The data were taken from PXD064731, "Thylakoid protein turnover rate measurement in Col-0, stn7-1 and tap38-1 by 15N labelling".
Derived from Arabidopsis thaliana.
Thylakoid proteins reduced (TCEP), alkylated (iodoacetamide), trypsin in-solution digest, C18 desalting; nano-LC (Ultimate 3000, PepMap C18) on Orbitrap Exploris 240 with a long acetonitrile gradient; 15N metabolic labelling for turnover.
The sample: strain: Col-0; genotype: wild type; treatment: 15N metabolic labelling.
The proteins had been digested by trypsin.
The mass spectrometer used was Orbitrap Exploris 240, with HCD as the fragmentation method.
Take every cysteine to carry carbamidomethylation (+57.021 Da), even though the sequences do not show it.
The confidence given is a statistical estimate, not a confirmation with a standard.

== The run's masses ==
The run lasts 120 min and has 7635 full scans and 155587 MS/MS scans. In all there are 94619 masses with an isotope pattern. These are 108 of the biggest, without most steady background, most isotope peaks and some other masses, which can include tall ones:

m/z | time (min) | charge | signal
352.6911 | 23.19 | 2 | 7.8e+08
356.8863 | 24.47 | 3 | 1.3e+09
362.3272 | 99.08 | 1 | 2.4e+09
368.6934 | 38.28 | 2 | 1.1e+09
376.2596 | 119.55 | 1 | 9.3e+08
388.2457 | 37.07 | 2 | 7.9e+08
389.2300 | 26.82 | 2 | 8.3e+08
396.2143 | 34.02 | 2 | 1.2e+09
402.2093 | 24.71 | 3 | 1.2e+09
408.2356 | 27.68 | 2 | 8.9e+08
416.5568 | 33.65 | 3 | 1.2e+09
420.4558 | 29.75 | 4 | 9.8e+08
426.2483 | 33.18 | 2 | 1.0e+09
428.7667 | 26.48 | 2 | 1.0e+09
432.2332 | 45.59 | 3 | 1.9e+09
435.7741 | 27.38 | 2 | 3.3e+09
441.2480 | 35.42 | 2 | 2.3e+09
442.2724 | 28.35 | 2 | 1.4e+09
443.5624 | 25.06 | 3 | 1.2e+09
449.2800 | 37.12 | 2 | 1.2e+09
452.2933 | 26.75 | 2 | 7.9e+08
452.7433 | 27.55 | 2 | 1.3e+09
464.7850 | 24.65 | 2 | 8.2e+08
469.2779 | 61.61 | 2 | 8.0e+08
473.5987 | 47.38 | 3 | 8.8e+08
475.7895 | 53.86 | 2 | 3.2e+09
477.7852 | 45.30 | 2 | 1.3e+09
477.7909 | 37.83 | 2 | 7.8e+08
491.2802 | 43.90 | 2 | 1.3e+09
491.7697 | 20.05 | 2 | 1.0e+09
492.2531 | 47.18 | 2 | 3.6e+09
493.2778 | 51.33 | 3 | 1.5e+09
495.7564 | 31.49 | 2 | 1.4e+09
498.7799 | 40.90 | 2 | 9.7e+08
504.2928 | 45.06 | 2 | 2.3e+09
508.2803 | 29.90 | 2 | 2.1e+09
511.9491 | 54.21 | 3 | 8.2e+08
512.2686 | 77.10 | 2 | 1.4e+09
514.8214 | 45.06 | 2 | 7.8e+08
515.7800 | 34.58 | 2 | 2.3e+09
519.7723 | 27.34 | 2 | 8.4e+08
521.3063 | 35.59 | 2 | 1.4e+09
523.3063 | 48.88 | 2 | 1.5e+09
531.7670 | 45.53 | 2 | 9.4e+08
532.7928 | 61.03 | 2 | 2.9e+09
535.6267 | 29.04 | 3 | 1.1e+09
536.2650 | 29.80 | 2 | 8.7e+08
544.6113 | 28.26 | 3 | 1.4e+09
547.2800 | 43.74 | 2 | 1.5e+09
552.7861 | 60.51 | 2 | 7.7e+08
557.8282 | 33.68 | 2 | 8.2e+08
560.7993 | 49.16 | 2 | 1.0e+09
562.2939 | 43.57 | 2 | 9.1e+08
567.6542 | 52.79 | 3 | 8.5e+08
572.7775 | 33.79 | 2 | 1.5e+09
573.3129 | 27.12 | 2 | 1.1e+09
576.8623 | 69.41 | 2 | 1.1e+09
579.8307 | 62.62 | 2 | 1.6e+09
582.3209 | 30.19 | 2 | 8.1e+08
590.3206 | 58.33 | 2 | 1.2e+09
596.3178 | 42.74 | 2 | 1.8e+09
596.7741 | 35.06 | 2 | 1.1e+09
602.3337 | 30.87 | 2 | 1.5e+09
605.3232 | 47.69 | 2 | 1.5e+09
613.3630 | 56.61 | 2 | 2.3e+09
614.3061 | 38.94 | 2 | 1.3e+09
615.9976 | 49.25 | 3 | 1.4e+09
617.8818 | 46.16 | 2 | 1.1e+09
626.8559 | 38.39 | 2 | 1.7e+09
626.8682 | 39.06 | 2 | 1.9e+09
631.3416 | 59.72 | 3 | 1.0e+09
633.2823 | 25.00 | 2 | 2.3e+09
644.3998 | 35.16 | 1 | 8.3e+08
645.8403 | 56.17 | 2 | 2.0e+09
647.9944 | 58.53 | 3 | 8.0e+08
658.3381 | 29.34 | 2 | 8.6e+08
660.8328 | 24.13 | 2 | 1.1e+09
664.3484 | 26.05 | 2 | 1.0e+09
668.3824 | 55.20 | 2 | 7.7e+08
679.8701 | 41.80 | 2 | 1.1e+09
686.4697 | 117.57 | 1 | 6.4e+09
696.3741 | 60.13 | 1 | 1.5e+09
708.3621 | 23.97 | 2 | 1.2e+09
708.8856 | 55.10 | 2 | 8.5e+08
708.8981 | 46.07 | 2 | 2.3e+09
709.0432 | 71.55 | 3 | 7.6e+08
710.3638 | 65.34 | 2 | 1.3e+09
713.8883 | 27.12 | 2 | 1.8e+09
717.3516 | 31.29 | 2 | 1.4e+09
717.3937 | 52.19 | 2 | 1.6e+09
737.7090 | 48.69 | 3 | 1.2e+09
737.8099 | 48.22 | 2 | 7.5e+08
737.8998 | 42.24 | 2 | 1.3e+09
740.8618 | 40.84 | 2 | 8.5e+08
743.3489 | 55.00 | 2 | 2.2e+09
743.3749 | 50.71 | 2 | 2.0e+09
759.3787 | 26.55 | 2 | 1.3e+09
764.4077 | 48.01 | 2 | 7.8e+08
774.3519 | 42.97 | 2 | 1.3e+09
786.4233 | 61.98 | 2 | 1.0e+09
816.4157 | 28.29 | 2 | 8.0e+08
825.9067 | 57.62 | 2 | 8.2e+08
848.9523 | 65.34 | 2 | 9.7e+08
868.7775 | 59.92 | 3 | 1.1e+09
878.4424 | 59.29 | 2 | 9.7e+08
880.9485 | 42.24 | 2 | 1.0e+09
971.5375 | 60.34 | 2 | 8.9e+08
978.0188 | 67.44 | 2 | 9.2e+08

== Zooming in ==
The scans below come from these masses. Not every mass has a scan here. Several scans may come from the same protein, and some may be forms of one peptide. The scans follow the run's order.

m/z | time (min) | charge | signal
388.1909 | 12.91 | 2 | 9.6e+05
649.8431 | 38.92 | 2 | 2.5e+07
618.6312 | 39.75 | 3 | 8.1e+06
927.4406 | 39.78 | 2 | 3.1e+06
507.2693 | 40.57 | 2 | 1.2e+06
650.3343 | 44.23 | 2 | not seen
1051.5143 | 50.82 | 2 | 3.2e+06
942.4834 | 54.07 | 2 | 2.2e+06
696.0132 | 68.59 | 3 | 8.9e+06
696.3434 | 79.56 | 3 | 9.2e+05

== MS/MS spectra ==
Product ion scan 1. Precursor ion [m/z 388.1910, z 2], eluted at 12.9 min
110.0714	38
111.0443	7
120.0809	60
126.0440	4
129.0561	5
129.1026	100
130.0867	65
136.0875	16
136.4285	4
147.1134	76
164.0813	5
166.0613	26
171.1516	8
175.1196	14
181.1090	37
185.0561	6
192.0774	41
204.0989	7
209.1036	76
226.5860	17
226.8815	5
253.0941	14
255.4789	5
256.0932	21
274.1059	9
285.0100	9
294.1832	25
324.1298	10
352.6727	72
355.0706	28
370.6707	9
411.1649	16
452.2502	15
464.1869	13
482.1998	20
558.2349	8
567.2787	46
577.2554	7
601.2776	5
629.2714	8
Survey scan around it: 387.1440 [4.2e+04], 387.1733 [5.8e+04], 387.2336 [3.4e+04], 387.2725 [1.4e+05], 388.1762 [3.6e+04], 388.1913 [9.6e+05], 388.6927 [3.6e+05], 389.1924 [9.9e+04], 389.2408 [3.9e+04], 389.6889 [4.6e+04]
Sequences that fit:
- AHDSAFK (prob. 99%)
Explained peaks: 110.0714 is imm H, 120.0809 is imm F, 129.1026 is y1-H2O, 130.0867 is y1-NH3, 147.1134 is y1, 181.1090 is a2, 209.1036 is b2, 253.0941 is int HD, 256.0932 is int DSA-H2O, 274.1059 is int DSA, 294.1832 is y2, 324.1298 is b3, 352.6727 is y6++, 411.1649 is b4, 452.2502 is y4, 464.1869 is b5-H2O, 482.1998 is b5, 567.2787 is y5, 601.2776 is a6, 629.2714 is b6

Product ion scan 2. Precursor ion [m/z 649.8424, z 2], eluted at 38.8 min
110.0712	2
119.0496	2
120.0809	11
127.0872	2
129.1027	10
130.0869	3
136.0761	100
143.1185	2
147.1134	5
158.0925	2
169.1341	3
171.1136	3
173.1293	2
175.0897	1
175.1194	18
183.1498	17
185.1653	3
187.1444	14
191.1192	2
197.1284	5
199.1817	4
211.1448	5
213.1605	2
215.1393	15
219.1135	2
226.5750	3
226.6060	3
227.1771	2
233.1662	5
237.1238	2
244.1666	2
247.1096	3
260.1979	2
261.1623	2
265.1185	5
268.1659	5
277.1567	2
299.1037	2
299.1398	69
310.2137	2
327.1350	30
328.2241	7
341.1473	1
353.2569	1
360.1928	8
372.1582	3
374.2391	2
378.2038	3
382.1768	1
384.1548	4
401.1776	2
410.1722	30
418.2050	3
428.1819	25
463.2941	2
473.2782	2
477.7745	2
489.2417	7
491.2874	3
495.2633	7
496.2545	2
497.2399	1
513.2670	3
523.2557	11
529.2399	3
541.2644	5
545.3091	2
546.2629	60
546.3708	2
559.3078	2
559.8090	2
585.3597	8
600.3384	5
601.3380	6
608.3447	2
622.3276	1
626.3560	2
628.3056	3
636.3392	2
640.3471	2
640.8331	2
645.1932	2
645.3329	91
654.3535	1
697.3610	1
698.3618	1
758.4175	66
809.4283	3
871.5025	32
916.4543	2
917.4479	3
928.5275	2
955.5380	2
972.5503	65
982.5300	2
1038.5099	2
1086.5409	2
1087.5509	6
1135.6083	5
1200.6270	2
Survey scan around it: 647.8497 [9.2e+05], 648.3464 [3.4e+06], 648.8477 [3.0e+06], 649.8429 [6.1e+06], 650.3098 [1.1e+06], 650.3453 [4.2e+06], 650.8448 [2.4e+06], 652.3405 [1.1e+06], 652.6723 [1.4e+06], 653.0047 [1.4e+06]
Sequences that fit:
- YYTLIVGANER (prob. 99%)
Explained peaks: 136.0761 is imm Y, 158.0925 is y1-NH3, 175.1194 is y1, 185.1653 is int IV-CO, 187.1444 is int TL-CO, 197.1284 is int TL-H2O, 199.1817 is int LI-CO, 213.1605 is int IV, 215.1393 is int TL, 227.1771 is int LI, 237.1238 is int YT-CO, 247.1096 is int YT-H2O, 265.1185 is int YT, 299.1398 is a2, 310.2137 is int TLI-H2O, 327.1350 is b2, 328.2241 is int TLI, 360.1928 is int YTL-H2O, 378.2038 is int YTL, 401.1776 is y3-NH3, 410.1722 is b3-H2O, 418.2050 is y3, 428.1819 is b3, 477.7745 is y9-H2O++, 489.2417 is y4, 491.2874 is int YTLI, 523.2557 is b4-H2O, 529.2399 is y5-NH3, 541.2644 is b4, 546.2629 is y5, 559.3078 is y10-H2O++, 559.8090 is y10-H2O++ iso1, 626.3560 is a5, 628.3056 is y6-NH3, 636.3392 is b5-H2O, 640.8331 is prec-H2O++, 645.3329 is y6, 654.3535 is b5, 758.4175 is y7, 871.5025 is y8, 972.5503 is y9, 1135.6083 is y10

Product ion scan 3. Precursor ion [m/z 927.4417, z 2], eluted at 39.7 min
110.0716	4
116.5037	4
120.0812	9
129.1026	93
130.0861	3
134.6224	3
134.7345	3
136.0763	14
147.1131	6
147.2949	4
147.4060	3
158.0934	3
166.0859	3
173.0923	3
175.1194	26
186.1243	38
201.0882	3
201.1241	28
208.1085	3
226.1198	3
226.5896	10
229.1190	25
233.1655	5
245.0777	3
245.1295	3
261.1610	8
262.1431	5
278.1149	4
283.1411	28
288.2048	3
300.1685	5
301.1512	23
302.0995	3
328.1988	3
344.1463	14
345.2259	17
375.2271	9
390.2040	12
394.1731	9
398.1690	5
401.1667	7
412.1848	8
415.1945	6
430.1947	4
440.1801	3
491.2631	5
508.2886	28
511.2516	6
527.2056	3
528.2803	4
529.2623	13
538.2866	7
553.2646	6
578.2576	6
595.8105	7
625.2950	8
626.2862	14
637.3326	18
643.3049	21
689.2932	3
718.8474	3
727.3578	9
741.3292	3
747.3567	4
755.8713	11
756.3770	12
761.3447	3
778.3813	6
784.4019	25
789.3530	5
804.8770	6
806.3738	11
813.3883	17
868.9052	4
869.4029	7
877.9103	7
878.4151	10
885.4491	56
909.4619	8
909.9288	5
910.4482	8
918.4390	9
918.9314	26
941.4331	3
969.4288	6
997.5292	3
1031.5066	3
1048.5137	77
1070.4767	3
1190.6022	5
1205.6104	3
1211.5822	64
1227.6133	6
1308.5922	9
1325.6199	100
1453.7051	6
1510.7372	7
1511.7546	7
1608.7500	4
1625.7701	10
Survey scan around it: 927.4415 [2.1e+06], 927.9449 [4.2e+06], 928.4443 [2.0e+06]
Sequences that fit:
- VEDGKNYYTFEYGLR (prob. 99%)
Explained peaks: 120.0812 is imm F, 136.0763 is imm Y, 158.0934 is y1-NH3, 175.1194 is y1, 186.1243 is int GK, 201.1241 is a2, 229.1190 is b2, 245.0777 is int ED, 278.1149 is int NY, 288.2048 is y2, 300.1685 is int GKN, 301.1512 is int DGK, 302.0995 is int EDG, 328.1988 is y3-NH3, 344.1463 is b3, 345.2259 is y3, 401.1667 is b4, 412.1848 is int YTF, 415.1945 is int DGKN, 430.1947 is int EDGK, 440.1801 is int FEY, 491.2631 is y4-NH3, 508.2886 is y4, 511.2516 is b5-H2O, 529.2623 is b5, 625.2950 is b6-H2O, 626.2862 is b6-NH3, 637.3326 is y5, 643.3049 is b6, 718.8474 is y11-NH3++, 727.3578 is y11++, 747.3567 is y12-NH3++, 755.8713 is y12++, 756.3770 is y12++ iso1, 784.4019 is y6, 789.3530 is b7-NH3, 804.8770 is y13-NH3++, 806.3738 is b7, 813.3883 is y13++, 868.9052 is y14-H2O++, 869.4029 is y14-NH3++, 877.9103 is y14++, 878.4151 is y14++ iso1, 885.4491 is y7, 918.4390 is prec-H2O++, 918.9314 is prec-NH3++, 941.4331 is a8, 969.4288 is b8, 1048.5137 is y8, 1070.4767 is b9, 1211.5822 is y9, 1308.5922 is y10-NH3, 1325.6199 is y10, 1453.7051 is y11, 1510.7372 is y12, 1608.7500 is y13-NH3, 1625.7701 is y13

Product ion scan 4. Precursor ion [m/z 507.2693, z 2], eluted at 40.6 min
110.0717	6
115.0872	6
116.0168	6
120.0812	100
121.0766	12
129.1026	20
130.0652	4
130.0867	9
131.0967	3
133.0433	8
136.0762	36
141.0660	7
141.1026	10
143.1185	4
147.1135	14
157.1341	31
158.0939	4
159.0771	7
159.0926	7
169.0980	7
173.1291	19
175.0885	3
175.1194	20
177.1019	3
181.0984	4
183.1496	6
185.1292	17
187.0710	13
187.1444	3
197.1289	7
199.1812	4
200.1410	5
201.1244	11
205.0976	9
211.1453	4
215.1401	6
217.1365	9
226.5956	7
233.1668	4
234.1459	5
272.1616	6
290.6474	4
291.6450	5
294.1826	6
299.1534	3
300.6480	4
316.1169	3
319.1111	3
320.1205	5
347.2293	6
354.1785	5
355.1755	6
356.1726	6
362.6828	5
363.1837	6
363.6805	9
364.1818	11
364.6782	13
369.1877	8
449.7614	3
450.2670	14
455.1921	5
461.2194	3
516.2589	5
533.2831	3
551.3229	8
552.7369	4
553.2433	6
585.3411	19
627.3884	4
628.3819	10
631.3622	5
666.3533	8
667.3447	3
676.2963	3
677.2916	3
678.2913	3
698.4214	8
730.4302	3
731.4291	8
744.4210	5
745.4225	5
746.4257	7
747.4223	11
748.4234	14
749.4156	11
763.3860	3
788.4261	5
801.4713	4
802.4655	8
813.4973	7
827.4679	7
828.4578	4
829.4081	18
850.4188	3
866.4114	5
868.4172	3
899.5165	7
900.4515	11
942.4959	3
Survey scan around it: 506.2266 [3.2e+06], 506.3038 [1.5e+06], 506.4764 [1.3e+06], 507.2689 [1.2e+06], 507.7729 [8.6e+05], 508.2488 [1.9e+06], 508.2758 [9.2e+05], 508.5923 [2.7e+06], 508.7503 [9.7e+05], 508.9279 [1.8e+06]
Sequences that fit:
- LAYDGFLSK (prob. 95%)
Explained peaks: 120.0812 is imm F, 129.1026 is y1-H2O, 130.0867 is y1-NH3, 136.0762 is imm Y, 147.1135 is y1, 157.1341 is a2, 185.1292 is b2, 234.1459 is y2, 347.2293 is y3, 551.3229 is y5, 666.3533 is y6, 829.4081 is y7, 900.4515 is y8

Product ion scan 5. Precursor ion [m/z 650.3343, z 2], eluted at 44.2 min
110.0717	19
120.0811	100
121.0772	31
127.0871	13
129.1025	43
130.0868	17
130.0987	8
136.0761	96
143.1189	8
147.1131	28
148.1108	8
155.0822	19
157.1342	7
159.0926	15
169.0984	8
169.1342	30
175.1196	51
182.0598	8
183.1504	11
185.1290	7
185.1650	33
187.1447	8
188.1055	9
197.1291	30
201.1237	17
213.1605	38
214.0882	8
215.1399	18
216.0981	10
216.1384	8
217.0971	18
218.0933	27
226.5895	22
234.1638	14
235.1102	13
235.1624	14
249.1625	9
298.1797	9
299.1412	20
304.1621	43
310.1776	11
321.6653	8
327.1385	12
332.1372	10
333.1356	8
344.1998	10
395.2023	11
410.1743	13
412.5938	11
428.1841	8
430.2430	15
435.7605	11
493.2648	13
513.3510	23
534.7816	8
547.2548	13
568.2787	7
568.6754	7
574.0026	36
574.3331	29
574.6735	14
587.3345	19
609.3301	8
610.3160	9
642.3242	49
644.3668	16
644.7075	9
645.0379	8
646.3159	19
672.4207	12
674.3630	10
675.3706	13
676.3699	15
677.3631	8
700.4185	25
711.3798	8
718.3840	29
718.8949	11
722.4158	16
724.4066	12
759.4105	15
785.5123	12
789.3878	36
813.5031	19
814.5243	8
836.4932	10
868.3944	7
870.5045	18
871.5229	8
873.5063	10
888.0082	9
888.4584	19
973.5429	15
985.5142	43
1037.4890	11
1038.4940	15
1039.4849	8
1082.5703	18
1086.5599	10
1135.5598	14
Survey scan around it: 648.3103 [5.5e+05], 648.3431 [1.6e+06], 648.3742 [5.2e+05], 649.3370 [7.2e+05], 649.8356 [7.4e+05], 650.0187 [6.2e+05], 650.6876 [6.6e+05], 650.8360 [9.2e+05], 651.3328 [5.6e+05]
Relative to scan 2, the neutral mass is about 0.98 Da heavier. Shared peaks include scan 2's b2, b3 and y1. Moved by the same mass: that scan's y5 to 547.2548, y6 to 646.3159, y7 to 759.4105, y9 to 973.5429.
Sequences that fit:
- YYTLIVGAN(deam)ER (prob. 85%)
Explained peaks: 136.0761 is imm Y, 175.1196 is y1, 299.1412 is a2, 304.1621 is y2, 327.1385 is b2, 410.1743 is b3-H2O, 428.1841 is b3, 547.2548 is y5, 646.3159 is y6, 759.4105 is y7, 973.5429 is y9

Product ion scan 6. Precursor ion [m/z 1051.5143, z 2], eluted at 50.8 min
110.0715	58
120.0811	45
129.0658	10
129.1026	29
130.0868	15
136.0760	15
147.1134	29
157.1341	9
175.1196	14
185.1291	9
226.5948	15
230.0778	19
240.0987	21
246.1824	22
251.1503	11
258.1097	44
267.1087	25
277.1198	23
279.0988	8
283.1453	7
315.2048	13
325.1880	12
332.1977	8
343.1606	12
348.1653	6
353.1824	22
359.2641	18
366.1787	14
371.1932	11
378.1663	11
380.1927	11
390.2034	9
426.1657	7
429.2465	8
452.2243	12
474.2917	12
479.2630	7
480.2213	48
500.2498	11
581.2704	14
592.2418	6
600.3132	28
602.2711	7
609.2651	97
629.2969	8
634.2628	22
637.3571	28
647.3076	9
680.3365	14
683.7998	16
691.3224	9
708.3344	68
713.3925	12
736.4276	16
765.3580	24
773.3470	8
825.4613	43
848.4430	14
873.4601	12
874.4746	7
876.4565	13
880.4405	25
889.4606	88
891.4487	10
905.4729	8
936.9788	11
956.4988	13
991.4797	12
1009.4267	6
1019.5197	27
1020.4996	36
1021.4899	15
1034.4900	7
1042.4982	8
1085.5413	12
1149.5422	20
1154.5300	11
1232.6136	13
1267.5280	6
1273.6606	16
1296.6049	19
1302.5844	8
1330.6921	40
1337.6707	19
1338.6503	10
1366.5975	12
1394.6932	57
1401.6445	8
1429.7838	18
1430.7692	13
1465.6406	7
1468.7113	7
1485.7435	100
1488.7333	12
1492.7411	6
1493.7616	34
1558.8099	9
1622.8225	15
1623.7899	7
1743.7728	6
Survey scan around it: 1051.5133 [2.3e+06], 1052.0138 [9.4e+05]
Sequences that fit:
- NDIHEVGPM(ox)EEVVYDLVK (prob. 99%)
Explained peaks: 110.0715 is imm H, 129.1026 is y1-H2O, 130.0868 is y1-NH3, 136.0760 is imm Y, 147.1134 is y1, 230.0778 is b2, 246.1824 is y2, 343.1606 is b3, 359.2641 is y3, 366.1787 is int DIH, 378.1663 is int VYD, 380.1927 is int IHE, 452.2243 is a4, 474.2917 is y4, 479.2630 is int IHEV, 480.2213 is b4, 581.2704 is a5, 592.2418 is b5-NH3, 609.2651 is b5, 634.2628 is b11++, 637.3571 is y5, 680.3365 is a6, 683.7998 is b12++, 708.3344 is b6, 736.4276 is y6, 765.3580 is b7, 880.4405 is y15++, 936.9788 is y16++, 1019.5197 is prec-CH4SO++, 1042.4982 is prec-H2O++, 1267.5280 is b11, 1330.6921 is y12-CH4SO, 1337.6707 is y11, 1366.5975 is b12, 1394.6932 is y12, 1493.7616 is y13, 1558.8099 is y14-CH4SO, 1743.7728 is b15

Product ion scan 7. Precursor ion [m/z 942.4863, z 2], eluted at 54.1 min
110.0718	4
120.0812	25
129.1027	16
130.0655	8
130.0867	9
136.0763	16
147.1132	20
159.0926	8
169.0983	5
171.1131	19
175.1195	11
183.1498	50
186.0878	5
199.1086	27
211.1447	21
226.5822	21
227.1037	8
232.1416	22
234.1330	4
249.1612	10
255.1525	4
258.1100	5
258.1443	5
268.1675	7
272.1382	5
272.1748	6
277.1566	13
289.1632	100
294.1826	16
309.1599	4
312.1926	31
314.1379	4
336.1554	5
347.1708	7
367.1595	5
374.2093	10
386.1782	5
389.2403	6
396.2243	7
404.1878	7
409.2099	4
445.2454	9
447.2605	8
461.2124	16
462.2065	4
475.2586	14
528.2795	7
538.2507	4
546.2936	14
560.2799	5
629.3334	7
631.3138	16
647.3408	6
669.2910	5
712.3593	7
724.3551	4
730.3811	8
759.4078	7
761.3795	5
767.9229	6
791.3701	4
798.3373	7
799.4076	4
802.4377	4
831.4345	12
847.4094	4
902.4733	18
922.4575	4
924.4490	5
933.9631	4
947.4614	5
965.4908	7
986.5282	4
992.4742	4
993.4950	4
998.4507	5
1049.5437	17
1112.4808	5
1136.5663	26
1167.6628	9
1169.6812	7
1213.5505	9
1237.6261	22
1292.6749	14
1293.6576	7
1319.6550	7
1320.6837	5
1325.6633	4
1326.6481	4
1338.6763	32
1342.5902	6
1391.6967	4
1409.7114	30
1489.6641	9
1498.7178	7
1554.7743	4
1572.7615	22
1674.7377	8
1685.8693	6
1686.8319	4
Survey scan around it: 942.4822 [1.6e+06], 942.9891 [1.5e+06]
Sequences that fit:
- TPIYATTSFATVAVGN(deam)NR (prob. 99%)
Explained peaks: 120.0812 is imm F, 136.0763 is imm Y, 171.1131 is a2, 175.1195 is y1, 183.1498 is int PI-CO, 199.1086 is b2, 211.1447 is int PI, 249.1612 is int IY-CO, 272.1382 is y2-NH3, 277.1566 is int IY, 289.1632 is y2, 294.1826 is b3-H2O, 312.1926 is b3, 336.1554 is int YAT, 374.2093 is int PIY, 386.1782 is y3-H2O, 404.1878 is y3, 445.2454 is int PIYA, 447.2605 is a4, 461.2124 is y4, 475.2586 is b4, 528.2795 is b5-H2O, 546.2936 is b5, 560.2799 is y5, 629.3334 is b6-H2O, 631.3138 is y6, 647.3408 is b6, 730.3811 is y7, 831.4345 is y8, 902.4733 is y9, 933.9631 is prec-NH3++, 1049.5437 is y10, 1136.5663 is y11, 1237.6261 is y12, 1338.6763 is y13, 1391.6967 is y14-H2O, 1409.7114 is y14, 1554.7743 is y15-H2O, 1572.7615 is y15, 1685.8693 is y16

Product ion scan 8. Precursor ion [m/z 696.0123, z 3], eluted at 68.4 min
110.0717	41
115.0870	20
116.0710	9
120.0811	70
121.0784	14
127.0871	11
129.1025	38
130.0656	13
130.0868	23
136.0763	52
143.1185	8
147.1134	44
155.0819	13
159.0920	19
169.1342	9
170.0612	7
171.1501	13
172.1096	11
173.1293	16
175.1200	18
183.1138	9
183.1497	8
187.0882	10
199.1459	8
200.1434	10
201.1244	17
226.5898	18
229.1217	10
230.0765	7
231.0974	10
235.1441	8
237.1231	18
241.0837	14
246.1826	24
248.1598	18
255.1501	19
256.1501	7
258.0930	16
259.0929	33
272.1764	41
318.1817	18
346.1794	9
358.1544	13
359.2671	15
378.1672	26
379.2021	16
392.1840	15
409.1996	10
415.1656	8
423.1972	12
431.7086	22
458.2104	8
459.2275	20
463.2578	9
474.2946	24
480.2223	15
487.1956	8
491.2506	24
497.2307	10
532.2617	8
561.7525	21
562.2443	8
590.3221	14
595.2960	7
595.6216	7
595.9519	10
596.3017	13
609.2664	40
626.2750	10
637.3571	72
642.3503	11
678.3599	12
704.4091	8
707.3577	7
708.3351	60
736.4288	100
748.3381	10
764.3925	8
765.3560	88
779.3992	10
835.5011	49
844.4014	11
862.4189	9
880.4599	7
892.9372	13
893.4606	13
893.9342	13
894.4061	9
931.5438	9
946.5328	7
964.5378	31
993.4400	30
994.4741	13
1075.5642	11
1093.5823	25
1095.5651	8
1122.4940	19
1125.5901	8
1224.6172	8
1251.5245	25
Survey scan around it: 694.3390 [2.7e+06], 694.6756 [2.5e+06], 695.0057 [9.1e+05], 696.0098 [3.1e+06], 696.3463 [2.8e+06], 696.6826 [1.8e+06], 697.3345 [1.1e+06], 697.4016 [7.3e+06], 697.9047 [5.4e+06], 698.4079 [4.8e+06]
Compared with scan 6, the neutral mass is about 16.00 Da lighter. Recurring here: that scan's b6, b7, y1, y2, y3, y4, y5 and y6. Shifted by that mass, divided by the ion's charge: that scan's b11 to 1251.5245, b11++ to 626.2750.
Sequences that fit:
- NDIHEVGPMEEVVYDLVK (prob. 99%)
Explained peaks: 110.0717 is imm H, 127.0871 is int GP-CO, 129.1025 is y1-H2O, 130.0868 is y1-NH3, 136.0763 is imm Y, 147.1134 is y1, 155.0819 is int GP, 171.1501 is int VV-CO, 199.1459 is int VV, 201.1244 is int DI-CO, 229.1217 is int DI, 230.0765 is b2, 231.0974 is int EE-CO, 241.0837 is int EE-H2O, 246.1826 is y2, 259.0929 is int EE, 359.2671 is y3, 378.1672 is int VYD, 392.1840 is int YDL, 415.1656 is int GPME, 423.1972 is b8-NH3++, 431.7086 is b8++, 474.2946 is y4, 480.2223 is b4, 491.2506 is int EVVY, 497.2307 is b9++, 561.7525 is b10++, 609.2664 is b5, 626.2750 is b11++, 637.3571 is y5, 708.3351 is b6, 736.4288 is y6, 748.3381 is b7-NH3, 765.3560 is b7, 835.5011 is y7, 844.4014 is b8-H2O, 862.4189 is b8, 946.5328 is y8-H2O, 964.5378 is y8, 993.4400 is b9, 1075.5642 is y9-H2O, 1093.5823 is y9, 1122.4940 is b10, 1224.6172 is y10, 1251.5245 is b11

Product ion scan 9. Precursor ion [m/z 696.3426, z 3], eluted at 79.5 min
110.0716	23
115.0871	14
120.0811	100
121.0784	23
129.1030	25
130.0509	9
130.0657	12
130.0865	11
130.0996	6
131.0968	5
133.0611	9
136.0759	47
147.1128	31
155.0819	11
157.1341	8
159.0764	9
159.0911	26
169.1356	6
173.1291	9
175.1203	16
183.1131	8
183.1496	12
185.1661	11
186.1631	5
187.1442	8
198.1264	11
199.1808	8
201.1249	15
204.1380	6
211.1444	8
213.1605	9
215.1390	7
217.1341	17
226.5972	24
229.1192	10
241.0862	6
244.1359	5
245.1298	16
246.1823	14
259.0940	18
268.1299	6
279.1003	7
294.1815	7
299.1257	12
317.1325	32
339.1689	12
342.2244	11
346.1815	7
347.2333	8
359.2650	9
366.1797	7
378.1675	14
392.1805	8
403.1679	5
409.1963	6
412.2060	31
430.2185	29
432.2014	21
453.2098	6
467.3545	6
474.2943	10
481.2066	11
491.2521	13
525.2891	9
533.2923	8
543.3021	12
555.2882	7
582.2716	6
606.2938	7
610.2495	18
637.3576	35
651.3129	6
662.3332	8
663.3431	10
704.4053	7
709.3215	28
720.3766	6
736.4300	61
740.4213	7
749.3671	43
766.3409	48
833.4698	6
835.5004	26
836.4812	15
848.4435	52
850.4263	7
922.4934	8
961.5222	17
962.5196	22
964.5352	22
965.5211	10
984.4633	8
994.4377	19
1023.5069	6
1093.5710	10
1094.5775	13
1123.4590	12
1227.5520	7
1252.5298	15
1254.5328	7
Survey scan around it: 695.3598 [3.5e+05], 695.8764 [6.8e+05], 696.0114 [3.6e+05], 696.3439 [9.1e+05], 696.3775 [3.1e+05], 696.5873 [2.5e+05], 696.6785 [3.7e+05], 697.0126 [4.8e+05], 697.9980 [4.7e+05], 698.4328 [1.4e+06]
Relative to scan 8, the neutral mass is about 0.99 Da heavier. Recurring here: scan 8's y2, y3, y4, y5, y6, y7, y8 and y9. Moved by the same mass, divided by the ion's charge: that scan's b4 to 481.2066, b5 to 610.2495, b6 to 709.3215, b7 to 766.3409, b8++ to 432.2014.
Sequences that fit:
- N(deam)DIHEVGPMEEVVYDLVK (prob. 95%)
Explained peaks: 110.0716 is imm H, 129.1030 is y1-H2O, 130.0865 is y1-NH3, 136.0759 is imm Y, 147.1128 is y1, 246.1823 is y2, 359.2650 is y3, 366.1797 is int DIH, 378.1675 is int VYD, 392.1805 is int YDL, 432.2014 is b8++, 453.2098 is a4, 474.2943 is y4, 481.2066 is b4, 491.2521 is int EVVY, 610.2495 is b5, 637.3576 is y5, 709.3215 is b6, 736.4300 is y6, 766.3409 is b7, 835.5004 is y7, 964.5352 is y8, 994.4377 is b9, 1093.5710 is y9, 1094.5775 is y9 iso1, 1123.4590 is b10, 1252.5298 is b11

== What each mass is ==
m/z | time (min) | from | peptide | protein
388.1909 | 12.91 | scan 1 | AHDSAFK | PNSL1
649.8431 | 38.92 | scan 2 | YYTLIVGANER | PNSL1
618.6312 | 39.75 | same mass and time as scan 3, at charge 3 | VEDGKNYYTFEYGLR | PNSL1
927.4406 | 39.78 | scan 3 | VEDGKNYYTFEYGLR | PNSL1
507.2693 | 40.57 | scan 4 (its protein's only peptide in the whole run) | LAYDGFLSK | PGL2 (rests on one peptide)
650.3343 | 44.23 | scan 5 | YYTLIVGAN(deam)ER | PNSL1
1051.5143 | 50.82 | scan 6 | NDIHEVGPM(ox)EEVVYDLVK | PNSL1
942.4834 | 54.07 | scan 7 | TPIYATTSFATVAVGN(deam)NR | PNSL1
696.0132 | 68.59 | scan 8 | NDIHEVGPMEEVVYDLVK | PNSL1
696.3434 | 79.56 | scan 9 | N(deam)DIHEVGPMEEVVYDLVK | PNSL1

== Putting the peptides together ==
- Scans 1, 2, 3, 5, 6, 7, 8 and 9: 5 peptides of Photosynthetic NDH subunit of lumenal location 1, chloroplastic (PNSL1, O80634). These scans cover residues 113-119, 138-155 and 174-217 of its 238 residues.